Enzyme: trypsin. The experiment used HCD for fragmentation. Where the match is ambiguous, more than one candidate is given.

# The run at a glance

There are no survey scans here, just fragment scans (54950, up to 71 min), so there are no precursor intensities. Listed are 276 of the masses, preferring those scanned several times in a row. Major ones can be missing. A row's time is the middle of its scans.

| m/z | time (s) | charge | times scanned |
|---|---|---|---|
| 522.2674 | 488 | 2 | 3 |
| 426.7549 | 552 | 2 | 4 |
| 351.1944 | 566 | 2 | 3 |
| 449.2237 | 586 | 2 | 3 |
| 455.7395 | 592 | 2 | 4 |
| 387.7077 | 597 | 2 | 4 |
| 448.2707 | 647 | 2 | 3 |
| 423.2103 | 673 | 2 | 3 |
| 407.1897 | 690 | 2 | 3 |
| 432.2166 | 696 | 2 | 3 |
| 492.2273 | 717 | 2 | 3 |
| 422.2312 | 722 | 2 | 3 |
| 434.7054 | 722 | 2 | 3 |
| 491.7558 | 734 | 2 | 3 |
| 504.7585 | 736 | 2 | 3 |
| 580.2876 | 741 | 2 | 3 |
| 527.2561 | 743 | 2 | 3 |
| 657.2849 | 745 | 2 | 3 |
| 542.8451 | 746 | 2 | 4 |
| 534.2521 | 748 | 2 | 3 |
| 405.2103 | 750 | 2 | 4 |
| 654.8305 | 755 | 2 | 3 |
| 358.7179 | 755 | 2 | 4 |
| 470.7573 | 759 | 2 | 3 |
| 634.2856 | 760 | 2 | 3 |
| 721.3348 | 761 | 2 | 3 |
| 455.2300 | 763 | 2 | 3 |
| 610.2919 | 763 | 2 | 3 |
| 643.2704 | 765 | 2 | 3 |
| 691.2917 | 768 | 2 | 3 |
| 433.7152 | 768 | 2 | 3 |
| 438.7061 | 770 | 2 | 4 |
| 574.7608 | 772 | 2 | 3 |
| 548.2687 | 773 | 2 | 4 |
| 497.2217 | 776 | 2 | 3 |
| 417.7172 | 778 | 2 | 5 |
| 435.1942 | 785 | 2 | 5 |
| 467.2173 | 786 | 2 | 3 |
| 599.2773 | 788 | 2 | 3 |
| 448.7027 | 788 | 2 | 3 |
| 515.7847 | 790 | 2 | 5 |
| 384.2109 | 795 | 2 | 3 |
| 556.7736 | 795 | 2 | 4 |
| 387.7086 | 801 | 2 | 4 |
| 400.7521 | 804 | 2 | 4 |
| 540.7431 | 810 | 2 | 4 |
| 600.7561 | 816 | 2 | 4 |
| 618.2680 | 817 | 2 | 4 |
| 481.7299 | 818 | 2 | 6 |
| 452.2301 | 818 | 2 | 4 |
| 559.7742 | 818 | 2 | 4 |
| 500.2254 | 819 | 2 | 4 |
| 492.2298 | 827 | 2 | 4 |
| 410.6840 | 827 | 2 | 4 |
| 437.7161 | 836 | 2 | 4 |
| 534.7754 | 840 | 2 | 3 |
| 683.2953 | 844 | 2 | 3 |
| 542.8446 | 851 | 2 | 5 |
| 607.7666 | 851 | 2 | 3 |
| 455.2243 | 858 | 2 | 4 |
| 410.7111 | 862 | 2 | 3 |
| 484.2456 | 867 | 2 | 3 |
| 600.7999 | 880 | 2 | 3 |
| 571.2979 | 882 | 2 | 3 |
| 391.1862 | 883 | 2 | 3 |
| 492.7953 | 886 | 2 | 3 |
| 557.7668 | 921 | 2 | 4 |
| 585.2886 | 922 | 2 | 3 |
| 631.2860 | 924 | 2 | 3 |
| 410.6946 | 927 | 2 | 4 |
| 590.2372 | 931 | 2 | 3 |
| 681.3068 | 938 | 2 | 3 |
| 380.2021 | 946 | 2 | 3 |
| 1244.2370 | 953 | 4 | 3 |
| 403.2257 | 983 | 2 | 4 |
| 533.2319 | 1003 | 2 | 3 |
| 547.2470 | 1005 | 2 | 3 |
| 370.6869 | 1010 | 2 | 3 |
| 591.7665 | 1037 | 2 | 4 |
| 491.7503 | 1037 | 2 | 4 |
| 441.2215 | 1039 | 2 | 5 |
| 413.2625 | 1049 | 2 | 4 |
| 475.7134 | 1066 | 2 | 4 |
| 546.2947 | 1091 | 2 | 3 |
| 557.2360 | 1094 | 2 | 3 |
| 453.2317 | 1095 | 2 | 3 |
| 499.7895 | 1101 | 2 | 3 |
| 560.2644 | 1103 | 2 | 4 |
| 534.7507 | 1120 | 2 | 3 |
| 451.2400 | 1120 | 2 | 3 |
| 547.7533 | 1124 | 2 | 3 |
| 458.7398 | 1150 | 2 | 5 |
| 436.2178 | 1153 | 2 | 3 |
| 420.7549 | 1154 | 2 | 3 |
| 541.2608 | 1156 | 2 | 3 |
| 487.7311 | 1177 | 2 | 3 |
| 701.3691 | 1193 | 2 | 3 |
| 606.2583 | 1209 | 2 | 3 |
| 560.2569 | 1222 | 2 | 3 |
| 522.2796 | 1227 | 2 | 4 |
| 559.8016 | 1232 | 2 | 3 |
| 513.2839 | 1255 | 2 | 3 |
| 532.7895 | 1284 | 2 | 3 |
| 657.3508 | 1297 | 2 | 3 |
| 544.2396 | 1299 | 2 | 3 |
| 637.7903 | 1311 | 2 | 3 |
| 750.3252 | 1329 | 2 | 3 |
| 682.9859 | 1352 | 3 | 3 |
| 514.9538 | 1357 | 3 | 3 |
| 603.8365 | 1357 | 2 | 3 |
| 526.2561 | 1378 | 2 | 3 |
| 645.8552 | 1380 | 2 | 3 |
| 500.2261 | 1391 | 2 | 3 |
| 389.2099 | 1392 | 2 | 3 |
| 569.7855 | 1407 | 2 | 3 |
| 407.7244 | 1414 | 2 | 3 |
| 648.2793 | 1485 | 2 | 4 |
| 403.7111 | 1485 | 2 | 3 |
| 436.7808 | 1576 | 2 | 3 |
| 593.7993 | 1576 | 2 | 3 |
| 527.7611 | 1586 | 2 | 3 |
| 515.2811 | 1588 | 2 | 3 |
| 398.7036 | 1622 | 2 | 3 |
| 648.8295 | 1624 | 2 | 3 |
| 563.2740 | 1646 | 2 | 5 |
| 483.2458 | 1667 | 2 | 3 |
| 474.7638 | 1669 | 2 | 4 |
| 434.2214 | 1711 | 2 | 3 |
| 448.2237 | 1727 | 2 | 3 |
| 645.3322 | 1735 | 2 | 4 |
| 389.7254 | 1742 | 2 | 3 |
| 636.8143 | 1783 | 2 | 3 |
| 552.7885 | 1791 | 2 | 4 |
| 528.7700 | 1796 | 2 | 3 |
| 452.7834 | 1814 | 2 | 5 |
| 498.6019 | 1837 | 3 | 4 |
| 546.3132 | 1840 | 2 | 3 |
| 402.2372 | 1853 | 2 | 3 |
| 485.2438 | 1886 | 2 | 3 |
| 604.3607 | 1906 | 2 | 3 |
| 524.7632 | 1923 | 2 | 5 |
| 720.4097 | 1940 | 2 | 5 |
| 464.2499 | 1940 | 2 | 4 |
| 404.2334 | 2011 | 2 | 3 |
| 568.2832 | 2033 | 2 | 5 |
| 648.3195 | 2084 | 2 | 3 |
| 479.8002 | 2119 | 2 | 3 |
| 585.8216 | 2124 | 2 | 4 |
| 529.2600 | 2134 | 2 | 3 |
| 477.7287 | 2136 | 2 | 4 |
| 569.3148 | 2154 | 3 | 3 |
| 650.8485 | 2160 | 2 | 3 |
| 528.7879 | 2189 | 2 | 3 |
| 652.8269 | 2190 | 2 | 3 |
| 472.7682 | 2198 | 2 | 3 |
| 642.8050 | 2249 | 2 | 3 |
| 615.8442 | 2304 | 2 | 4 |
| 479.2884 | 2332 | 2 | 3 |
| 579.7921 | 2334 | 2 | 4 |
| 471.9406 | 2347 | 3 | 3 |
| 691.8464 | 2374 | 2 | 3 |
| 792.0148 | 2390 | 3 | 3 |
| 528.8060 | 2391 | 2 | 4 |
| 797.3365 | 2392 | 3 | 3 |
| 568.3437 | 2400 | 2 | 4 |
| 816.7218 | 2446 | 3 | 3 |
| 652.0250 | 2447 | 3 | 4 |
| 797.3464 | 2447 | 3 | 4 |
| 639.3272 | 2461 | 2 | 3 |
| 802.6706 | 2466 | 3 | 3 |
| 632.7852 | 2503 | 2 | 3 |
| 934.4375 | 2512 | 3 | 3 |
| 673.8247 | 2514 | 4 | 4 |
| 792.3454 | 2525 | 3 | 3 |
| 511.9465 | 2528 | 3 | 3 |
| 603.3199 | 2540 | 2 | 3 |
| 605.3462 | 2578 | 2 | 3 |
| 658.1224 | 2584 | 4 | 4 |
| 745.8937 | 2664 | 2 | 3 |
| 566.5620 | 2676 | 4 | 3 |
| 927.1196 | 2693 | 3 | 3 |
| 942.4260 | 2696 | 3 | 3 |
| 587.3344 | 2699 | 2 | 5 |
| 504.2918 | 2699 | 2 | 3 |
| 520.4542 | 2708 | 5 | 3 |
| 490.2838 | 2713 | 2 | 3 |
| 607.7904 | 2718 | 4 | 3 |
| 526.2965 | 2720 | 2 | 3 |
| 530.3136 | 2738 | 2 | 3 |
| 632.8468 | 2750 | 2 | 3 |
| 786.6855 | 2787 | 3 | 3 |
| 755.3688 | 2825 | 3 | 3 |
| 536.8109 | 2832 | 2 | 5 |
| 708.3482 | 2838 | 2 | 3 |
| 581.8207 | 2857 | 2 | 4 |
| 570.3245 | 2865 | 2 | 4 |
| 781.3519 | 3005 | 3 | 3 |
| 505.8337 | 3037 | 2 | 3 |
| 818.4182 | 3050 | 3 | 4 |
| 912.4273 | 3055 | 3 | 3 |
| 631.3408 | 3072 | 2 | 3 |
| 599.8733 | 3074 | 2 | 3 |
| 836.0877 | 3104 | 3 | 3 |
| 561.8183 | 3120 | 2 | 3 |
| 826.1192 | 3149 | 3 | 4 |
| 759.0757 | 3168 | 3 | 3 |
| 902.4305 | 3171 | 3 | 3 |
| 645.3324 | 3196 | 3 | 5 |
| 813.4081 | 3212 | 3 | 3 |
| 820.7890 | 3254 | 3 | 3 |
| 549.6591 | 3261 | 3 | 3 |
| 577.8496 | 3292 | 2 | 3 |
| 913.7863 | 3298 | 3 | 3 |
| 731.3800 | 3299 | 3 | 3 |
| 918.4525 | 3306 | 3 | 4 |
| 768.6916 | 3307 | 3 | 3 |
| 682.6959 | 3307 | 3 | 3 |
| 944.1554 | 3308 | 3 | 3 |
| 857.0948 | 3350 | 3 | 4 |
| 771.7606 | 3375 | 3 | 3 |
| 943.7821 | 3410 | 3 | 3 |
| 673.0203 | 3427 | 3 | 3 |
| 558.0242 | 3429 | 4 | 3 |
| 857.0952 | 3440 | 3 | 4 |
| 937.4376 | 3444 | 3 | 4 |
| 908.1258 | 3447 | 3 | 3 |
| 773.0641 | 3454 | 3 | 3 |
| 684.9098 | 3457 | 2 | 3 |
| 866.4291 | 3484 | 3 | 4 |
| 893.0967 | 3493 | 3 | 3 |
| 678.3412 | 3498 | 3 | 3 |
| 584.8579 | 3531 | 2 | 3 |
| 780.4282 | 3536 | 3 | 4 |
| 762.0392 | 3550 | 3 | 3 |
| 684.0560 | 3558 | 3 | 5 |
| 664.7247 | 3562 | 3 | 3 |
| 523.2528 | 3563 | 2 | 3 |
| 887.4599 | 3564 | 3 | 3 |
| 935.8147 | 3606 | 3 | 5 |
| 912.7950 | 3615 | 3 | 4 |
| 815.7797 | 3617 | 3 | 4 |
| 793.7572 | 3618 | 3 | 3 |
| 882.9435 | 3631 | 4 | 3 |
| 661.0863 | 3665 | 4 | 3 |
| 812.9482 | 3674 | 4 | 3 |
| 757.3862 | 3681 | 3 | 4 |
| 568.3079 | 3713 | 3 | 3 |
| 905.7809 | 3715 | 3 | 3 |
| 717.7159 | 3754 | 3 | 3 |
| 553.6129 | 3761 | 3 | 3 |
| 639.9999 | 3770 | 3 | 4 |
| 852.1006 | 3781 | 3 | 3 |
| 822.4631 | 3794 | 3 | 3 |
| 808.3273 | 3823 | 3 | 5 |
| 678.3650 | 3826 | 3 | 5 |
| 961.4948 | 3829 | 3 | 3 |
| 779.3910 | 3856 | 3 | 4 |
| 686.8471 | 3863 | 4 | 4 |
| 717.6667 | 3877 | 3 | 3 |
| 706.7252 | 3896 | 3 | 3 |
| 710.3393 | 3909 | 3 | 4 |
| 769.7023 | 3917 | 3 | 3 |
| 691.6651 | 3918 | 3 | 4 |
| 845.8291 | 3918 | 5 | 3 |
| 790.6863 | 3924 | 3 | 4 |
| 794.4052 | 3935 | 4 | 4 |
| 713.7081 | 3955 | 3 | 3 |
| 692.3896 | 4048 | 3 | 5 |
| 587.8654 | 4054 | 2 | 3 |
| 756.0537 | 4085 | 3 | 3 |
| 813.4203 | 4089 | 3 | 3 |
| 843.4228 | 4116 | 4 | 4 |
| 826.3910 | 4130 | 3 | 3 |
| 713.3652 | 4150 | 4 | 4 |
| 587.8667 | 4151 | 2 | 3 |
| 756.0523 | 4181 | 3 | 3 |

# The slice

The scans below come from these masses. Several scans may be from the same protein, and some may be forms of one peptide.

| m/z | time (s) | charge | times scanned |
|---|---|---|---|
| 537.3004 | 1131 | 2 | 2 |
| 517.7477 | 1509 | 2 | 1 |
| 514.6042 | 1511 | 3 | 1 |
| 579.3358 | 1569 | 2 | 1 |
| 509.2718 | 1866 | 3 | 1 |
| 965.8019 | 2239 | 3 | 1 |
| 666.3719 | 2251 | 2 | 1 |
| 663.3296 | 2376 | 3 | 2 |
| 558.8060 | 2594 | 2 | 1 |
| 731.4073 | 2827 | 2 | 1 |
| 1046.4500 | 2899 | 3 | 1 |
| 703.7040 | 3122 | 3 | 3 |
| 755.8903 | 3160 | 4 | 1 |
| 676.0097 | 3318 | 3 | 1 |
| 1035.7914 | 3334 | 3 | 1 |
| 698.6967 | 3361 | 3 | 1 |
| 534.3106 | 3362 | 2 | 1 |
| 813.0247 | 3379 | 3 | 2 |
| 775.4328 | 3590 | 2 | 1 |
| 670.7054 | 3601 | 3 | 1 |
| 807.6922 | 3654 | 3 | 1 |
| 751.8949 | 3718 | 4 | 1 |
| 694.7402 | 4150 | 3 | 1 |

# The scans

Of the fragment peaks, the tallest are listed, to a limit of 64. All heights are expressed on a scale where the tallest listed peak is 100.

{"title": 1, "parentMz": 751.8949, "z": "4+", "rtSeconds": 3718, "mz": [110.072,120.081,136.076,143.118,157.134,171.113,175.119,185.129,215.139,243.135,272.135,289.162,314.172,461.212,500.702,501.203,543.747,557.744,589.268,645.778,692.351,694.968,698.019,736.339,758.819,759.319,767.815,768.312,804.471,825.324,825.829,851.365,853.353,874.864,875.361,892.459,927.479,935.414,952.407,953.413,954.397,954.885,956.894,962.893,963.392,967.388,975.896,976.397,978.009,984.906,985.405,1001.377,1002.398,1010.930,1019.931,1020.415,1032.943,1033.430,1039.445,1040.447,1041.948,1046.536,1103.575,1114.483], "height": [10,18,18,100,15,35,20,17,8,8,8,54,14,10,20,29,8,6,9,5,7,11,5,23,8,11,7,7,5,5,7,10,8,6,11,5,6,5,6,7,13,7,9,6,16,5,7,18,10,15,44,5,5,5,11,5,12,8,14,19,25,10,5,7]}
Identified fragments: 110.072 [imm H]; 157.134 [a2]; 175.119 [y1]; 185.129 [b2]; 314.172 [b3]; 698.019 [y18+++]; 927.479 [y16++]; 978.009 [y17++]; 1046.536 [y18++]
Candidate sequences:
1. LAEIIEMIHTASLIHDDVLDESDIRR, probability 0.60

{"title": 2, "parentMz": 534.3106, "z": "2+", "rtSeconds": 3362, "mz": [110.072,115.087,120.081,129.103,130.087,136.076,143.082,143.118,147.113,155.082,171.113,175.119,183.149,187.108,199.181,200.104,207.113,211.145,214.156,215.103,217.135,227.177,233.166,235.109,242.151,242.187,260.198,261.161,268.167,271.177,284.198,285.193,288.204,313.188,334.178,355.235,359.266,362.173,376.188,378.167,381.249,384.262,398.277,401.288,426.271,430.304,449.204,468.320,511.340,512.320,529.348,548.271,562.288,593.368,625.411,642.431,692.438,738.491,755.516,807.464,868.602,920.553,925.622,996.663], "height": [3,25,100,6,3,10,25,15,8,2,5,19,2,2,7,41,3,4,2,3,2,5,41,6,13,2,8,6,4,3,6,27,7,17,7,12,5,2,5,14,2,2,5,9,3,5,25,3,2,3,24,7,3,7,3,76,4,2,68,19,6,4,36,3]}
Identified fragments: 120.081 [imm F]; 129.103 [y1-H2O]; 130.087 [y1-NH3]; 136.076 [imm Y]; 147.113 [y1]; 233.166 [a2]; 242.187 [y2-H2O]; 260.198 [y2]; 261.161 [b2]; 284.198 [int AVL]; 334.178 [int VYA]; 359.266 [y3]; 376.188 [b3]; 378.167 [int DVY]; 430.304 [y4]; 449.204 [int DVYA]; 593.368 [y5]; 692.438 [y6]; 807.464 [y7]; 920.553 [y8]
Candidate sequences:
1. FLDVYAVLK, probability 0.99

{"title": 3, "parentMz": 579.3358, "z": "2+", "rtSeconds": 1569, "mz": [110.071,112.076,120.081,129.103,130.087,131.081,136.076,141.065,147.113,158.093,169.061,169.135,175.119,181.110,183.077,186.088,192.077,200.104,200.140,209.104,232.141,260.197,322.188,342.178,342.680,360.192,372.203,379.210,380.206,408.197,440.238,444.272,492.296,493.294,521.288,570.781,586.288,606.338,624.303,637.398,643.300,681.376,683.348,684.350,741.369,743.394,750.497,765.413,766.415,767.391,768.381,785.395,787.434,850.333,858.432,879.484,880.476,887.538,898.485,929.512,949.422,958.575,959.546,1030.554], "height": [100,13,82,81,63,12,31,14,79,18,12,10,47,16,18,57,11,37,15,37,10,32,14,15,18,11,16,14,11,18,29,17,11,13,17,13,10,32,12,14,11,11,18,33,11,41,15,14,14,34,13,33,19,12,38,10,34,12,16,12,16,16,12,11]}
Identified fragments: 110.071 [imm H]; 129.103 [y1-H2O]; 130.087 [y1-NH3]; 136.076 [imm Y]; 147.113 [y1]; 181.110 [int AH-CO]; 183.077 [b2-NH3]; 200.104 [b2]; 209.104 [int AH]; 260.197 [y2]; 322.188 [int AHL]; 342.680 [b6++]; 380.206 [a4]; 408.197 [b4]; 444.272 [y7++]; 493.294 [a5]; 521.288 [b5]; 637.398 [y5]; 684.350 [b6]; 767.391 [b7-H2O]; 768.381 [b7-NH3]; 785.395 [b7]; 880.476 [b8-H2O]; 887.538 [y7]; 898.485 [b8]; 958.575 [y8]
Candidate sequences:
1. AQAHLYTIIK, probability 0.99

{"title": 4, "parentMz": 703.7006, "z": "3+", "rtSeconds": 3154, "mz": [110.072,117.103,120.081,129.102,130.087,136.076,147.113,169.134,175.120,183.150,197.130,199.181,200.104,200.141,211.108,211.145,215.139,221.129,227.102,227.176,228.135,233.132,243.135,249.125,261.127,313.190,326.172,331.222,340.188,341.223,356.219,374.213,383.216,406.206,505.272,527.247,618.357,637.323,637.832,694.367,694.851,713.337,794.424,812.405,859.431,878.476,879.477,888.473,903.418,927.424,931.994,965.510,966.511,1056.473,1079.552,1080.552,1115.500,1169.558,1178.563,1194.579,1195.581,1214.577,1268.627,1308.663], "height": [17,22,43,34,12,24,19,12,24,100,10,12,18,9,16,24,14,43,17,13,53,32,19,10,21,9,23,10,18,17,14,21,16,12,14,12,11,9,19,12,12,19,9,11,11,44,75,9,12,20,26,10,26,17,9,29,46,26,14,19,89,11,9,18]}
Identified fragments: 110.072 [imm H]; 175.120 [y1]; 197.130 [b2-CH4SO]; 233.132 [a2]; 261.127 [b2]; 374.213 [b3]; 383.216 [y3]; 713.337 [y6]; 812.405 [y7]; 859.431 [y15-H2O++]; 927.424 [y8]; 1056.473 [y9]; 1169.558 [y10]; 1268.627 [y11]
Candidate sequences:
1. M[+15.9949]LLQPELVLEDVSQDHAR, probability 0.90

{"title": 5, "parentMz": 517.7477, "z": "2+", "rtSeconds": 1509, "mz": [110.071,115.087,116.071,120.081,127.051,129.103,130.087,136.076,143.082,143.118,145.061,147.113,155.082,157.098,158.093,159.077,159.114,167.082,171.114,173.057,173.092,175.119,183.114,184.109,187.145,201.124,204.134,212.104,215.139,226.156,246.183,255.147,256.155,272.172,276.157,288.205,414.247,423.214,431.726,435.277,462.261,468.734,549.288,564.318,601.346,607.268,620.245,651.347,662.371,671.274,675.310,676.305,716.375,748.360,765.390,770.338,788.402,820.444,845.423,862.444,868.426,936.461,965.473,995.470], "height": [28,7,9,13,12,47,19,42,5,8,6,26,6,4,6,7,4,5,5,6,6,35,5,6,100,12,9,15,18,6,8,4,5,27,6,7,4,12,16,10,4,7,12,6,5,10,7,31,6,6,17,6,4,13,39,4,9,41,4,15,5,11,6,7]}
Identified fragments: 120.081 [imm F]; 145.061 [a2]; 158.093 [y1-NH3]; 173.057 [b2]; 175.119 [y1]; 288.205 [y2]; 423.214 [y7-NH3++]; 431.726 [y7++]; 435.277 [y3]; 564.318 [y4]; 651.347 [y5]; 748.360 [y6-NH3]; 765.390 [y6]; 845.423 [y7-NH3]; 862.444 [y7]
Candidate sequences:
1. GDPNSEFIR, probability 0.99

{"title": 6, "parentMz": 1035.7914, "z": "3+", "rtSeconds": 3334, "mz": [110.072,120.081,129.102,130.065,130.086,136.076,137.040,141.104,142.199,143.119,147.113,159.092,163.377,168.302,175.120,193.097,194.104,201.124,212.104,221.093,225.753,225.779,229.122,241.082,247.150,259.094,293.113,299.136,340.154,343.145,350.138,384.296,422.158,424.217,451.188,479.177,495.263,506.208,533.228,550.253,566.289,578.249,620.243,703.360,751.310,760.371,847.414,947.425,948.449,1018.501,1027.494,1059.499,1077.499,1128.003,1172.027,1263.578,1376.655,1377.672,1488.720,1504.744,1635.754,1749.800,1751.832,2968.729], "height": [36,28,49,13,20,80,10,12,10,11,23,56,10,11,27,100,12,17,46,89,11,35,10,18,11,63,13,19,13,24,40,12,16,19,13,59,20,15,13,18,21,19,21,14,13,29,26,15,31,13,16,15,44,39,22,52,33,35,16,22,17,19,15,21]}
Identified fragments: 110.072 [imm H]; 129.102 [y1-H2O]; 130.086 [y1-NH3]; 136.076 [imm Y]; 147.113 [y1]; 159.092 [imm W]; 193.097 [a2]; 212.104 [int PN]; 221.093 [b2]; 241.082 [int EE-H2O]; 259.094 [int EE]; 293.113 [int YE]; 299.136 [int SPN]; 343.145 [int PNM]; 350.138 [b3]; 422.158 [int YEE]; 424.217 [y3]; 479.177 [b4]; 495.263 [y4]; 506.208 [int PNMY]; 550.253 [a5]; 566.289 [y5]; 578.249 [b5]; 703.360 [y6]; 760.371 [y7]; 847.414 [y8]; 948.449 [y9]; 1059.499 [y10-H2O]; 1077.499 [y10]; 1128.003 [y19++]; 1263.578 [y11]; 1376.655 [y12]; 1504.744 [y13]; 1635.754 [y14]; 1749.800 [y15]
Candidate sequences:
1. GYEEVWSPNMYNMQLWETSGHAANYK, probability 0.99

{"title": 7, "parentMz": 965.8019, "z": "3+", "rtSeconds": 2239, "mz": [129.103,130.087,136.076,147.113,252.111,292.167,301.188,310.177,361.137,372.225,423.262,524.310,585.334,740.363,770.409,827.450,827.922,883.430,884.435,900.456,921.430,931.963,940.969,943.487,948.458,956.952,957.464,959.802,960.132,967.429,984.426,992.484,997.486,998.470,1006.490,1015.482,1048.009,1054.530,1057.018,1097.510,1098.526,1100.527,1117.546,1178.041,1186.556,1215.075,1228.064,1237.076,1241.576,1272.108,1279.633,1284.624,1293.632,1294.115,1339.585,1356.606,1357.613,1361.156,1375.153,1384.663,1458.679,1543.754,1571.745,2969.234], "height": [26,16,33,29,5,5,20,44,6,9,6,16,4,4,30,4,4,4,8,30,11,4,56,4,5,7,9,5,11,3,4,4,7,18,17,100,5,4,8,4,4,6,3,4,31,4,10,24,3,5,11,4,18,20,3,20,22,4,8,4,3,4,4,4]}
Identified fragments: 129.103 [y1-H2O]; 130.087 [y1-NH3]; 136.076 [imm Y]; 147.113 [y1]; 292.167 [y2-H2O]; 310.177 [y2]; 361.137 [int TSGD]; 423.262 [y3]; 524.310 [y4]; 770.409 [y14++]; 827.922 [y15++]; 883.430 [b8-NH3]; 884.435 [y8]; 900.456 [b8]; 921.430 [b16++]; 931.963 [y17-H2O++]; 940.969 [y17++]; 956.952 [b17++]; 959.802 [precursor-H2O+++]; 960.132 [precursor-NH3+++]; 997.486 [b9-H2O]; 998.470 [y18++]; 1006.490 [b18++]; 1015.482 [b9]; 1048.009 [b19-H2O++]; 1054.530 [y10]; 1057.018 [b19++]; 1100.527 [b20++]; 1178.041 [b22-NH3++]; 1186.556 [b22++]; 1228.064 [b23-H2O++]; 1237.076 [b23++]; 1241.576 [b11]; 1279.633 [y12-NH3]; 1284.624 [b24-H2O++]; 1293.632 [b24++]; 1339.585 [b12-NH3]; 1356.606 [b12]; 1357.613 [b12 13C]; 1361.156 [y25-H2O++]; 1375.153 [b25++]
Candidate sequences:
1. RVNNSTLDDPEDSRIEAVTSGDTLYK, probability 0.99

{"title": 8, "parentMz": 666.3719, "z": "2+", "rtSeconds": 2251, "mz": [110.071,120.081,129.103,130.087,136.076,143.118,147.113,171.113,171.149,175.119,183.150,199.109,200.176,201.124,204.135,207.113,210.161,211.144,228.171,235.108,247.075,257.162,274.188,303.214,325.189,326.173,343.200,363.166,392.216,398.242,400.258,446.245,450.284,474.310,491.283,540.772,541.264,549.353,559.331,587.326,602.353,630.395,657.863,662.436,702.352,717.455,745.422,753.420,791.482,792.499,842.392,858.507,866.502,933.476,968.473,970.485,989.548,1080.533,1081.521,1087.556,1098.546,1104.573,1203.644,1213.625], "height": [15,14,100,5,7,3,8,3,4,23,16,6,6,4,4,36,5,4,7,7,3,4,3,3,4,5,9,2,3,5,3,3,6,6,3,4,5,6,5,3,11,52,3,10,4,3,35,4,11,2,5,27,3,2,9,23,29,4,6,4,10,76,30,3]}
Identified fragments: 175.119 [y1]; 200.176 [a2]; 201.124 [int VT]; 210.161 [b2-H2O]; 211.144 [b2-NH3]; 228.171 [b2]; 247.075 [int DM]; 257.162 [y2-NH3]; 274.188 [y2]; 325.189 [b3-H2O]; 326.173 [b3-NH3]; 343.200 [b3]; 559.331 [a5]; 587.326 [b5]; 630.395 [y6]; 657.863 [precursor-NH3++]; 702.352 [b6]; 745.422 [y7]; 858.507 [y8]; 989.548 [y9]; 1087.556 [y10-NH3]; 1104.573 [y10]; 1203.644 [y11]
Candidate sequences:
1. KVDMLDGVTVVR, probability 0.99

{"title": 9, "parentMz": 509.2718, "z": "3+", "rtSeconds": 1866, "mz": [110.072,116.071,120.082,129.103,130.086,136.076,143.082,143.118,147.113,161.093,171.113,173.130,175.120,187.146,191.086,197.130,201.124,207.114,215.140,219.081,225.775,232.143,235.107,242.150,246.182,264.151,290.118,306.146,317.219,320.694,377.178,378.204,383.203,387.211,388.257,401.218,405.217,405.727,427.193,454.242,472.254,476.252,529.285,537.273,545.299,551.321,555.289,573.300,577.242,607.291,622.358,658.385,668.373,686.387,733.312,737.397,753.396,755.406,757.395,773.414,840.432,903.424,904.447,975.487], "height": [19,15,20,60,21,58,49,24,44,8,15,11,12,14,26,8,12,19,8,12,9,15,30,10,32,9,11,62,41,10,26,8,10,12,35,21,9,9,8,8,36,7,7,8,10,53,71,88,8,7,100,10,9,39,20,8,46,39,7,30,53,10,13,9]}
Identified fragments: 129.103 [y1-H2O]; 130.086 [y1-NH3]; 136.076 [imm Y]; 143.082 [int AA]; 143.118 [int AV-CO]; 147.113 [y1]; 171.113 [int AV]; 173.130 [int LS-CO]; 187.146 [int TL-CO]; 191.086 [int SM-CO]; 197.130 [int TL-H2O]; 201.124 [int LS]; 207.114 [int AY-CO]; 215.140 [int TL]; 219.081 [int SM]; 235.107 [int AY]; 242.150 [int AAV]; 246.182 [y2]; 290.118 [int SMA]; 306.146 [int AYA]; 317.219 [y3]; 378.204 [b9-H2O++]; 383.203 [b5-H2O]; 387.211 [b9++]; 388.257 [y4]; 401.218 [b5]; 405.217 [int YAAV]; 454.242 [b6-H2O]; 472.254 [b6]; 551.321 [y5]; 555.289 [b7-H2O]; 573.300 [b7]; 622.358 [y6]; 668.373 [b8-H2O]; 686.387 [b8]; 753.396 [y7]; 755.406 [b9-H2O]; 773.414 [b9]; 840.432 [y8]; 904.447 [b10]; 975.487 [b11]
Candidate sequences:
1. KGAGSATLSMAYAAVK, probability 0.99

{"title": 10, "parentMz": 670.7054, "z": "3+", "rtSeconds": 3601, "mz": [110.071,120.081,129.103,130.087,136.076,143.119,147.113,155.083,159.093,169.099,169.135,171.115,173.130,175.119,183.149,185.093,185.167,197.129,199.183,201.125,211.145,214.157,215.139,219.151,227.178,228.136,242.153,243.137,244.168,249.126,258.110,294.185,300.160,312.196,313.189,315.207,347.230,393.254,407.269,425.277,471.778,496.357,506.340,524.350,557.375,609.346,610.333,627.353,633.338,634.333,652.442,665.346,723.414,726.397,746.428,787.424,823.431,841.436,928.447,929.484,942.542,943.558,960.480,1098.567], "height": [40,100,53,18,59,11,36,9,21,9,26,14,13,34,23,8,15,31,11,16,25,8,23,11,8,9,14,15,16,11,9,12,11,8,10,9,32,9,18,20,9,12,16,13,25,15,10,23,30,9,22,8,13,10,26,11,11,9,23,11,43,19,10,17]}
Identified fragments: 120.081 [imm F]; 129.103 [y1-H2O]; 130.087 [y1-NH3]; 147.113 [y1]; 214.157 [a2]; 242.153 [b2]; 244.168 [y2]; 313.189 [b3]; 471.778 [y9++]; 609.346 [b6-H2O]; 610.333 [b6-NH3]; 627.353 [b6]; 633.338 [y6]; 723.414 [b7-NH3]; 746.428 [y7]; 942.542 [y9]
Candidate sequences:
1. QLASLNLQEAPVIGAFNPK, probability 0.90

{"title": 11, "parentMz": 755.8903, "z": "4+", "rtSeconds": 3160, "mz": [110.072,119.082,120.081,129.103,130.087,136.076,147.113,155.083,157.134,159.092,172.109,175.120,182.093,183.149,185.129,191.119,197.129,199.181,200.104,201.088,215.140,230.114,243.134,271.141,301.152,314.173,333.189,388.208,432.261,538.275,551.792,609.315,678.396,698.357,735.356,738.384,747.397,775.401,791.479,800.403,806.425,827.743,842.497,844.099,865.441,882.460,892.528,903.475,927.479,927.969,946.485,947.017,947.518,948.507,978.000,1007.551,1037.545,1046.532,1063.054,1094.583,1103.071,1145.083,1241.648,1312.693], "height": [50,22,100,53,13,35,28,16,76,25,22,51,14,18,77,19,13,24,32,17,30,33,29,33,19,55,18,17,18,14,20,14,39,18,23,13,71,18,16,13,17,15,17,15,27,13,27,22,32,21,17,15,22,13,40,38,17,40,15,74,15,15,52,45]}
Identified fragments: 110.072 [imm H]; 157.134 [a2]; 175.120 [y1]; 185.129 [b2]; 314.173 [b3]; 388.208 [y6++]; 609.315 [y10++]; 735.356 [y12++]; 775.401 [y6]; 827.743 [y21+++]; 865.441 [y22+++]; 927.479 [y16++]; 978.000 [y17++]; 1046.532 [y18++]; 1103.071 [y19++]
Candidate sequences:
1. LAEIIEM[+15.9949]IHTASLIHDDVLDESDIRR, probability 0.99

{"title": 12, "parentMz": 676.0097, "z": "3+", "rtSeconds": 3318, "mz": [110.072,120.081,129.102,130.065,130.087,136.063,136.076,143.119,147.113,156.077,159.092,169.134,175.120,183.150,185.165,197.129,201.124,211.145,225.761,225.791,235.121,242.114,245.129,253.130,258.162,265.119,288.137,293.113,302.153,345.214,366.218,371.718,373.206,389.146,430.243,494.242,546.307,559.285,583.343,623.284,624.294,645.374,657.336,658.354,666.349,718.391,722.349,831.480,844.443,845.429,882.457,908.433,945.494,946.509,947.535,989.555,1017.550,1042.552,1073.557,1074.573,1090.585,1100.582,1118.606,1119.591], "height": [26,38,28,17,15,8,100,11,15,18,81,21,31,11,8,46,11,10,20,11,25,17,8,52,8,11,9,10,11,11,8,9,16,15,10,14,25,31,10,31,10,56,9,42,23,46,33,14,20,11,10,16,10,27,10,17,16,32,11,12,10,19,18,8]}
Identified fragments: 120.081 [imm F]; 159.092 [imm W]; 175.120 [y1]; 302.153 [int PFG]; 371.718 [b6++]; 430.243 [y4-CH4SO]; 494.242 [y4]; 546.307 [b4]; 559.285 [y5-CH4SO]; 623.284 [y5]; 645.374 [b5]; 658.354 [y6-CH4SO]; 722.349 [y6]; 908.433 [y7]; 946.509 [b8]; 989.555 [a9]; 1017.550 [b9]; 1100.582 [b10-H2O]; 1118.606 [b10]
Candidate sequences:
1. RFIEVPFGATWVEATM[+15.9949]R, probability 0.99

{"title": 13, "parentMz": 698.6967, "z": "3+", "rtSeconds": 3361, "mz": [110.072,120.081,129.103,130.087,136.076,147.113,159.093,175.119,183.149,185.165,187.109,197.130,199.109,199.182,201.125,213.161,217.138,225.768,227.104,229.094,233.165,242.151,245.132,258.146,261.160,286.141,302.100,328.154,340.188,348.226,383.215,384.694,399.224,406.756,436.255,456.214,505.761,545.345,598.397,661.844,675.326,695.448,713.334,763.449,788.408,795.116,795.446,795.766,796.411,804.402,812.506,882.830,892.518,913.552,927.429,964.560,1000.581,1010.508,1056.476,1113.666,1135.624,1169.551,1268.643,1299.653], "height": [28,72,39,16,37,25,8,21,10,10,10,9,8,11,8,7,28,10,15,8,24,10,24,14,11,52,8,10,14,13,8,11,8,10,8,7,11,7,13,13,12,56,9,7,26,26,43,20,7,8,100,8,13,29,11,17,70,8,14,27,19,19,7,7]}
Identified fragments: 110.072 [imm H]; 175.119 [y1]; 217.138 [a2]; 245.132 [b2]; 383.215 [y3]; 713.334 [y6]; 804.402 [y14++]; 927.429 [y8]; 1056.476 [y9]; 1169.551 [y10]
Candidate sequences:
1. MLLQPELVLEDVSQDHAR as its M+1 isotope, probability 0.90

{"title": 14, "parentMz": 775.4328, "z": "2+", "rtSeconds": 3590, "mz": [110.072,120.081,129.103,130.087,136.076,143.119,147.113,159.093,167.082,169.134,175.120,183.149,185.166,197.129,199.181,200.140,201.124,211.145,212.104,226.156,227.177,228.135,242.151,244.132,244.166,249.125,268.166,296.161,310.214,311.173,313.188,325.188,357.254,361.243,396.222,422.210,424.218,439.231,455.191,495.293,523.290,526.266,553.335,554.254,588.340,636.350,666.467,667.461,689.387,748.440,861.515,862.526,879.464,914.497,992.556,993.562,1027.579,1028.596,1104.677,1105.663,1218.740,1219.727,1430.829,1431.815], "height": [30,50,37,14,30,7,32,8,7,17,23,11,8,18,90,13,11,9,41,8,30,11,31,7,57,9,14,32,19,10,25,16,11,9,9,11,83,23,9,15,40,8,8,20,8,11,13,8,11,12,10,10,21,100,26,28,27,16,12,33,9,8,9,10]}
Identified fragments: 129.103 [y1-H2O]; 130.087 [y1-NH3]; 147.113 [y1]; 268.166 [a3]; 296.161 [b3]; 310.214 [int VLP]; 313.188 [int ALQ]; 361.243 [y3]; 396.222 [a4]; 424.218 [b4]; 455.191 [int PQDN]; 495.293 [a5]; 523.290 [b5]; 554.254 [int PQDNV]; 689.387 [y6]; 914.497 [y8]; 1027.579 [y9]
Candidate sequences:
1. [-17.0265]-QALQVLPQDNVTLK, probability 0.99

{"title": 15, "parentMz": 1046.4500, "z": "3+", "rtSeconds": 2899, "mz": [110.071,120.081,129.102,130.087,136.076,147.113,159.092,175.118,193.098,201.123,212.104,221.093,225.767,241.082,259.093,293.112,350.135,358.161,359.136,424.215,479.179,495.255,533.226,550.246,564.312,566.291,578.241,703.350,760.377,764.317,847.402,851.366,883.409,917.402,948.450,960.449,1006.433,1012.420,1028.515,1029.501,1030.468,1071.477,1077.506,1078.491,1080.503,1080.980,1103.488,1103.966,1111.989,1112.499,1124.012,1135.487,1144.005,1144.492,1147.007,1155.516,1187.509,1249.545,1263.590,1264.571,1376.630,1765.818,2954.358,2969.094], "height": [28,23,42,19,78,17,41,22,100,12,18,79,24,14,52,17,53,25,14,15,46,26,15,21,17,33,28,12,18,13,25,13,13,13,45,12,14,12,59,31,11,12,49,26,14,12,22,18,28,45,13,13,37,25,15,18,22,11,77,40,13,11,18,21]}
Relative to scan 6, the neutral mass is about 31.98 Da heavier. Shared peaks include scan 6's y4, y5, y6, y7, y8, y9, y10 and y11. Shifted by that mass, divided by the ion's charge: scan 6's y19++ to 1144.005.
Identified fragments: 110.071 [imm H]; 129.102 [y1-H2O]; 130.087 [y1-NH3]; 136.076 [imm Y]; 147.113 [y1]; 159.092 [imm W]; 193.098 [a2]; 212.104 [int PN]; 221.093 [b2]; 241.082 [int EE-H2O]; 259.093 [int EE]; 293.112 [int YE]; 350.135 [b3]; 358.161 [int EEV]; 359.136 [int PNM[+15.9949]]; 424.215 [y3]; 479.179 [b4]; 495.255 [y4]; 566.291 [y5]; 578.241 [b5]; 703.350 [y6]; 760.377 [y7]; 764.317 [b6]; 847.402 [y8]; 851.366 [b7]; 883.409 [y15++]; 948.450 [y9]; 1077.506 [y10]; 1135.487 [y19-NH3++]; 1144.005 [y19++]; 1155.516 [y20-CH4SO++]; 1187.509 [y20++]; 1263.590 [y11]; 1765.818 [y15]
Candidate sequences:
1. GYEEVWSPNM[+15.9949]YNM[+15.9949]QLWETSGHAANYK, probability 0.99

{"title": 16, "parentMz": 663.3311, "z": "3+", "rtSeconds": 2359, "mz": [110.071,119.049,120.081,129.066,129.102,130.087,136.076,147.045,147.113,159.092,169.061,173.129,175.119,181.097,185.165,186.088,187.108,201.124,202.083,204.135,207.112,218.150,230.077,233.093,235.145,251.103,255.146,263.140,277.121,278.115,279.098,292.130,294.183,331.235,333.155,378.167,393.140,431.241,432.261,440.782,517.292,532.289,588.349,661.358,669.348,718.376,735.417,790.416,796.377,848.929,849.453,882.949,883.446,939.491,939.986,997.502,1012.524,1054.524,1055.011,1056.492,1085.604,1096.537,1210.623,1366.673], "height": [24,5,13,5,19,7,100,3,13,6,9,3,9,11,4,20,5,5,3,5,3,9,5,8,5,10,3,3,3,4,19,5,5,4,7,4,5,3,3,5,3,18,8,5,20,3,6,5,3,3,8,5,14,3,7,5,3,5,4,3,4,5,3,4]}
Identified fragments: 120.081 [imm F]; 129.102 [y1-H2O]; 130.087 [y1-NH3]; 136.076 [imm Y]; 147.113 [y1]; 201.124 [y2-NH3]; 218.150 [y2]; 292.130 [b2]; 331.235 [y3]; 718.376 [y6-NH3]; 848.929 [y14++]
Candidate sequences:
1. YQEFVVDSEREQFIAK, probability 0.90

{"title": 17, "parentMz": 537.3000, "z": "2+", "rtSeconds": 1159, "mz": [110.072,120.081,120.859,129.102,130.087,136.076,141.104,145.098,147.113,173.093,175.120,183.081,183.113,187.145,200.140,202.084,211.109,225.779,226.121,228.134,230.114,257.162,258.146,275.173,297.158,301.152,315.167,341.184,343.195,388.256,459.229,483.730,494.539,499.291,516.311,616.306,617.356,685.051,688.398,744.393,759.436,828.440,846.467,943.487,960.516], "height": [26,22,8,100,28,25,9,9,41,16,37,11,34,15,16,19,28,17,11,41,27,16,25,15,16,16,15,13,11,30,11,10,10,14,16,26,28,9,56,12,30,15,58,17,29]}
Identified fragments: 129.102 [y1-H2O]; 130.087 [y1-NH3]; 145.098 [int AT-CO]; 147.113 [y1]; 173.093 [int AT]; 200.140 [a2]; 202.084 [int NS]; 211.109 [b2-NH3]; 228.134 [b2]; 230.114 [int TQ]; 257.162 [y2-H2O]; 258.146 [y2-NH3]; 275.173 [y2]; 297.158 [b3-H2O]; 301.152 [int ATQ]; 315.167 [b3]; 343.195 [int TQL]; 388.256 [y3]; 499.291 [y4-NH3]; 516.311 [y4]; 617.356 [y5]; 688.398 [y6]; 759.436 [y7]; 846.467 [y8]; 943.487 [y9-NH3]; 960.516 [y9]
Candidate sequences:
1. INSAATQLQK, probability 0.99

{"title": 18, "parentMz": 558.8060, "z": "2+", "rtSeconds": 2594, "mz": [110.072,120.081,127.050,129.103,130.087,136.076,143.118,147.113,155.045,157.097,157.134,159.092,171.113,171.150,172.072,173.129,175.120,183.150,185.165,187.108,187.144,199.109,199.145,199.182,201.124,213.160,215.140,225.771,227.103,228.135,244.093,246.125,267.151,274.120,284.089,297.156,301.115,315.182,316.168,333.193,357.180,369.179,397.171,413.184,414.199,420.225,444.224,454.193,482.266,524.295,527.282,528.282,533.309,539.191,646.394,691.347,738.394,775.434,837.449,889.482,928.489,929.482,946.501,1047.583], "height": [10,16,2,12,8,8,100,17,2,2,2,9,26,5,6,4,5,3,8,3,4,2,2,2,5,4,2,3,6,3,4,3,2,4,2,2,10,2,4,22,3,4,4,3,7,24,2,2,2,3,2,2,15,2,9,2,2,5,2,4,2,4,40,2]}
Identified fragments: 129.103 [y1-H2O]; 130.087 [y1-NH3]; 143.118 [a2]; 147.113 [y1]; 157.097 [int VG]; 159.092 [imm W]; 171.113 [b2]; 172.072 [int GN]; 173.129 [int LS-CO]; 201.124 [int LS]; 228.135 [b3]; 244.093 [int NE]; 246.125 [int SW-CO]; 274.120 [int SW]; 301.115 [int GNE]; 315.182 [y2-H2O]; 316.168 [y2-NH3]; 333.193 [y2]; 357.180 [int NEL]; 414.199 [int GNEL]; 420.225 [y3]; 454.193 [b5-NH3]; 533.309 [y4]; 646.394 [y5]; 775.434 [y6]; 889.482 [y7]; 928.489 [y8-H2O]; 929.482 [y8-NH3]; 946.501 [y8]
Candidate sequences:
1. AVGNELLSWK, probability 0.99

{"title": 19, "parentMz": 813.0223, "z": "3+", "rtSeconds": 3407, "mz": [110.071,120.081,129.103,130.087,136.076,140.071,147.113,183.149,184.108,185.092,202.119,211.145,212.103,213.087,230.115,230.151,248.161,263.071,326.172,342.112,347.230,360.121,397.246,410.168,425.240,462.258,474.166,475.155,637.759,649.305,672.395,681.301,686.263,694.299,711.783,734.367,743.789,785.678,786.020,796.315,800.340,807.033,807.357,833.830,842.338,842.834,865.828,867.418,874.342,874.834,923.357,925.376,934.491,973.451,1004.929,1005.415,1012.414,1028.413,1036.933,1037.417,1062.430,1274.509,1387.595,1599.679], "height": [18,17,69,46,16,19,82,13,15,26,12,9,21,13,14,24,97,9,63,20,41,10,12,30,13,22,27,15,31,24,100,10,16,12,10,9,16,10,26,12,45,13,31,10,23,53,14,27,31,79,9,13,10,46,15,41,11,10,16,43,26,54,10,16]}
Identified fragments: 110.071 [imm H]; 120.081 [imm F]; 129.103 [y1-H2O]; 130.087 [y1-NH3]; 147.113 [y1]; 183.149 [int PL-CO]; 202.119 [a2]; 211.145 [int PL]; 212.103 [b2-H2O]; 213.087 [b2-NH3]; 230.115 [b2]; 230.151 [y2-H2O]; 248.161 [y2]; 263.071 [int M[+15.9949]D]; 326.172 [int DPL]; 347.230 [y3]; 360.121 [b3-NH3]; 425.240 [int PLDV]; 462.258 [y4]; 474.166 [b4-H2O]; 475.155 [b4-NH3]; 672.395 [y6]; 686.263 [b11-NH3++]; 734.367 [y12++]; 743.789 [b12-NH3++]; 807.357 [precursor-NH3+++]; 867.418 [y14++]; 874.342 [b14-H2O++]; 874.834 [b14-NH3++]; 923.357 [b15-NH3++]; 934.491 [y8]; 973.451 [y16++]; 1037.417 [b17-NH3++]
Candidate sequences:
1. QTM[+15.9949]DPDHEDRFDFDPLDVTK, probability 0.99

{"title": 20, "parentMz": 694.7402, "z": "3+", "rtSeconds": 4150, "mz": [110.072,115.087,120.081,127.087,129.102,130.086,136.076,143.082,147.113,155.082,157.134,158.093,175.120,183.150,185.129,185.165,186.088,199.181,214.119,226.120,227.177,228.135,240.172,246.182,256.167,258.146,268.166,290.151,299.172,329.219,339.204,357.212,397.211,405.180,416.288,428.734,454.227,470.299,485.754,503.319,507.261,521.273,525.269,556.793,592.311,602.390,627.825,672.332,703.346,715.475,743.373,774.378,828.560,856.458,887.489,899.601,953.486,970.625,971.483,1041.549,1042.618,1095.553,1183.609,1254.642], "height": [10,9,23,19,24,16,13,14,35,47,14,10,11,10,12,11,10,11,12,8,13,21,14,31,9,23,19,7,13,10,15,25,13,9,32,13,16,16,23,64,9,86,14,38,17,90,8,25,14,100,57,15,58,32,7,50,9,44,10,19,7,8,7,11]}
Identified fragments: 115.087 [int AA-CO]; 120.081 [imm F]; 127.087 [a2]; 129.102 [y1-H2O]; 130.086 [y1-NH3]; 143.082 [int AA]; 147.113 [y1]; 155.082 [b2]; 157.134 [int IA-CO]; 158.093 [int NA-CO]; 185.129 [int IA]; 186.088 [int NA]; 199.181 [int LL-CO]; 214.119 [int AAA]; 227.177 [int LL]; 228.135 [int LN]; 240.172 [a3]; 246.182 [y2]; 256.167 [int AAL]; 258.146 [int SGL]; 268.166 [b3]; 290.151 [int AFA]; 299.172 [int ALN]; 339.204 [b4]; 357.212 [int LVSG]; 397.211 [int PIAD]; 405.180 [int ADAF]; 416.288 [y4]; 454.227 [b5]; 503.319 [y5]; 507.261 [b6-H2O]; 525.269 [b6]; 602.390 [y6]; 672.332 [b7]; 715.475 [y7]; 743.373 [b8]; 828.560 [y8]; 856.458 [b9]; 899.601 [y9]; 953.486 [b10-NH3]; 970.625 [y10]; 1041.549 [b11]; 1095.553 [b12-NH3]; 1183.609 [b13]; 1254.642 [b14]
Candidate sequences:
1. GPIADAFALNAAAALLVSGLVK, probability 0.95

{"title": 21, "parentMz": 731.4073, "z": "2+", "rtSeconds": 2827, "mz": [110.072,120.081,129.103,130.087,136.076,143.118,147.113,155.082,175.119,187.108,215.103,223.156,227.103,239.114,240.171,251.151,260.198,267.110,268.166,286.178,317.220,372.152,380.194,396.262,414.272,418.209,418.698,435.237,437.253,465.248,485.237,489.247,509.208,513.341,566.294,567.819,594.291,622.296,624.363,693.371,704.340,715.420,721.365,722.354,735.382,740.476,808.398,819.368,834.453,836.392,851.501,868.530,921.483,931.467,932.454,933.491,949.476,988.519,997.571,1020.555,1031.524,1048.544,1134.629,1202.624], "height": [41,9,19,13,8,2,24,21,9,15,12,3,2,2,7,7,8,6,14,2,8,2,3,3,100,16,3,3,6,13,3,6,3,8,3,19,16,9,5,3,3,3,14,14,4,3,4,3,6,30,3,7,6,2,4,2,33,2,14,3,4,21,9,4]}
Identified fragments: 110.072 [imm H]; 129.103 [y1-H2O]; 130.087 [y1-NH3]; 147.113 [y1]; 155.082 [int PG]; 187.108 [a2]; 215.103 [b2]; 223.156 [int LH-CO]; 239.114 [int HE-CO]; 251.151 [int LH]; 260.198 [y2]; 267.110 [int HE]; 268.166 [int PGI]; 317.220 [y3]; 372.152 [int EQN]; 380.194 [int LHE]; 396.262 [y4-H2O]; 414.272 [y4]; 418.698 [b7++]; 437.253 [a4]; 465.248 [b4]; 485.237 [int EQNI]; 513.341 [y5]; 566.294 [a5]; 567.819 [y10++]; 594.291 [b5]; 624.363 [y11++]; 704.340 [b6-H2O]; 722.354 [b6]; 740.476 [y7]; 808.398 [a7]; 819.368 [b7-NH3]; 836.392 [b7]; 851.501 [y8-NH3]; 868.530 [y8]; 921.483 [a8]; 931.467 [b8-H2O]; 932.454 [b8-NH3]; 949.476 [b8]; 997.571 [y9]; 1020.555 [a9]; 1031.524 [b9-NH3]; 1048.544 [b9]; 1134.629 [y10]; 1202.624 [b11]
Candidate sequences:
1. DVLHEQNIVPGIK, probability 0.99

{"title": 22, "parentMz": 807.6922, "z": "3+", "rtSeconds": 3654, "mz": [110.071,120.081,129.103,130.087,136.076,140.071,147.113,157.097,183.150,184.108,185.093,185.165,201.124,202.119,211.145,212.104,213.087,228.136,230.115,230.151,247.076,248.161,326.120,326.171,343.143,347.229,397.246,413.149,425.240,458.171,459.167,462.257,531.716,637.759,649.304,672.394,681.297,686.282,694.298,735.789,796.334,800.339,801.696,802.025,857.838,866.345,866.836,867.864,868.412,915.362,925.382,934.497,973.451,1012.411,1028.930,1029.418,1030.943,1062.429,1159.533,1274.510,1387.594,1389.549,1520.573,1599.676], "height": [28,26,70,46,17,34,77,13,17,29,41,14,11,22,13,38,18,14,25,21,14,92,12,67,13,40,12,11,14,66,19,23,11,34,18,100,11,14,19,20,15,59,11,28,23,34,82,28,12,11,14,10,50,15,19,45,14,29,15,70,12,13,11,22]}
Relative to scan 19, the neutral mass is about 15.99 Da lighter. Recurring here: that scan's b2, y1, y2, y3, y4, y6, y8 and y16++.
Identified fragments: 110.071 [imm H]; 120.081 [imm F]; 129.103 [y1-H2O]; 130.087 [y1-NH3]; 147.113 [y1]; 183.150 [int PL-CO]; 201.124 [int VT]; 202.119 [a2]; 211.145 [int PL]; 212.104 [b2-H2O]; 213.087 [b2-NH3]; 230.115 [b2]; 230.151 [y2-H2O]; 247.076 [int MD]; 248.161 [y2]; 326.171 [int DPL]; 343.143 [b3-H2O]; 347.229 [y3]; 425.240 [int PLDV]; 458.171 [b4-H2O]; 462.257 [y4]; 672.394 [y6]; 735.789 [b12-NH3++]; 801.696 [precursor-H2O+++]; 802.025 [precursor-NH3+++]; 866.345 [b14-H2O++]; 866.836 [b14-NH3++]; 915.362 [b15-NH3++]; 934.497 [y8]; 973.451 [y16++]; 1028.930 [b17-H2O++]; 1029.418 [b17-NH3++]
Candidate sequences:
1. QTMDPDHEDRFDFDPLDVTK, probability 0.90

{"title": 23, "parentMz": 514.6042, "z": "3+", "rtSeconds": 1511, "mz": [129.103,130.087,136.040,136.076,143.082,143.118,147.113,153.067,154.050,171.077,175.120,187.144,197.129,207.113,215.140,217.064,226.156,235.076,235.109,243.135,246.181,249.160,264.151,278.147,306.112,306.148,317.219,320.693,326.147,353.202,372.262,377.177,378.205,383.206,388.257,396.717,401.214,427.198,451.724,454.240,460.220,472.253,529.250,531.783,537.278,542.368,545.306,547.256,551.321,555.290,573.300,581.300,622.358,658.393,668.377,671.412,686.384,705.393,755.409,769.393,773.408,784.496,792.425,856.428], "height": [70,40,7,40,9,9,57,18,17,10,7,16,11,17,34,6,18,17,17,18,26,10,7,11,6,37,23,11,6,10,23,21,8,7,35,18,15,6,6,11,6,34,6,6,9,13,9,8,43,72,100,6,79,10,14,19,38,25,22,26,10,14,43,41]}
Relative to scan 9, this peptide measures about 16.00 Da heavier. Shared peaks include scan 9's b7, b8, y1, y2, y3, y4, y5 and y6. Shifted by that mass: that scan's y7 to 769.393, y8 to 856.428.
Identified fragments: 129.103 [y1-H2O]; 130.087 [y1-NH3]; 136.076 [imm Y]; 143.082 [int AA]; 147.113 [y1]; 187.144 [int TL-CO]; 197.129 [int TL-H2O]; 207.113 [int AY-CO]; 215.140 [int TL]; 217.064 [int SM[+15.9949]-H2O]; 235.076 [int SM[+15.9949]]; 235.109 [int AY]; 246.181 [y2]; 278.147 [b7-H2O++]; 306.112 [int SM[+15.9949]A]; 306.148 [int AYA]; 317.219 [y3]; 378.205 [b9-H2O++]; 383.206 [b5-H2O]; 388.257 [y4]; 401.214 [b5]; 451.724 [b10-H2O++]; 454.240 [b6-H2O]; 472.253 [b6]; 545.306 [a7]; 551.321 [y5]; 555.290 [b7-H2O]; 573.300 [b7]; 622.358 [y6]; 658.393 [a8]; 668.377 [b8-H2O]; 686.384 [b8]; 705.393 [y7-CH4SO]; 755.409 [b9-H2O]; 769.393 [y7]; 792.425 [y8-CH4SO]; 856.428 [y8]
Candidate sequences:
1. KGAGSATLSM[+15.9949]AYAAVK, probability 0.99

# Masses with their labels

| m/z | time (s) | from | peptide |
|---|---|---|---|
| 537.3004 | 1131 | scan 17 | INSAATQLQK |
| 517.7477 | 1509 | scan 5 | GDPNSEFIR |
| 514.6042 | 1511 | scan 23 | KGAGSATLSM[+15.9949]AYAAVK |
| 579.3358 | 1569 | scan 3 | AQAHLYTIIK |
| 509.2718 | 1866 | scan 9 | KGAGSATLSMAYAAVK |
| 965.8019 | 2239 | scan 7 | RVNNSTLDDPEDSRIEAVTSGDTLYK |
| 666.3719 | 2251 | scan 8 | KVDMLDGVTVVR |
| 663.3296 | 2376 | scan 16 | YQEFVVDSEREQFIAK |
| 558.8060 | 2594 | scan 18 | AVGNELLSWK |
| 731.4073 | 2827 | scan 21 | DVLHEQNIVPGIK |
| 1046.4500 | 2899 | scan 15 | GYEEVWSPNM[+15.9949]YNM[+15.9949]QLWETSGHAANYK |
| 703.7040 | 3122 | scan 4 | M[+15.9949]LLQPELVLEDVSQDHAR |
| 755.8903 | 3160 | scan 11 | LAEIIEM[+15.9949]IHTASLIHDDVLDESDIRR |
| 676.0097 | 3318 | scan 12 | RFIEVPFGATWVEATM[+15.9949]R |
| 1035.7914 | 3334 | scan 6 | GYEEVWSPNMYNMQLWETSGHAANYK |
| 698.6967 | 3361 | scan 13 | MLLQPELVLEDVSQDHAR as its M+1 isotope |
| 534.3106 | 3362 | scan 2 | FLDVYAVLK |
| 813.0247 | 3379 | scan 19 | QTM[+15.9949]DPDHEDRFDFDPLDVTK |
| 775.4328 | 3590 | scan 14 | [-17.0265]-QALQVLPQDNVTLK |
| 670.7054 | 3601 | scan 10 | QLASLNLQEAPVIGAFNPK |
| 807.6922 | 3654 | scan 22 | QTMDPDHEDRFDFDPLDVTK |
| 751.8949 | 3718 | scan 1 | LAEIIEMIHTASLIHDDVLDESDIRR (uncertain) |
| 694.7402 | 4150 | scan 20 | GPIADAFALNAAAALLVSGLVK |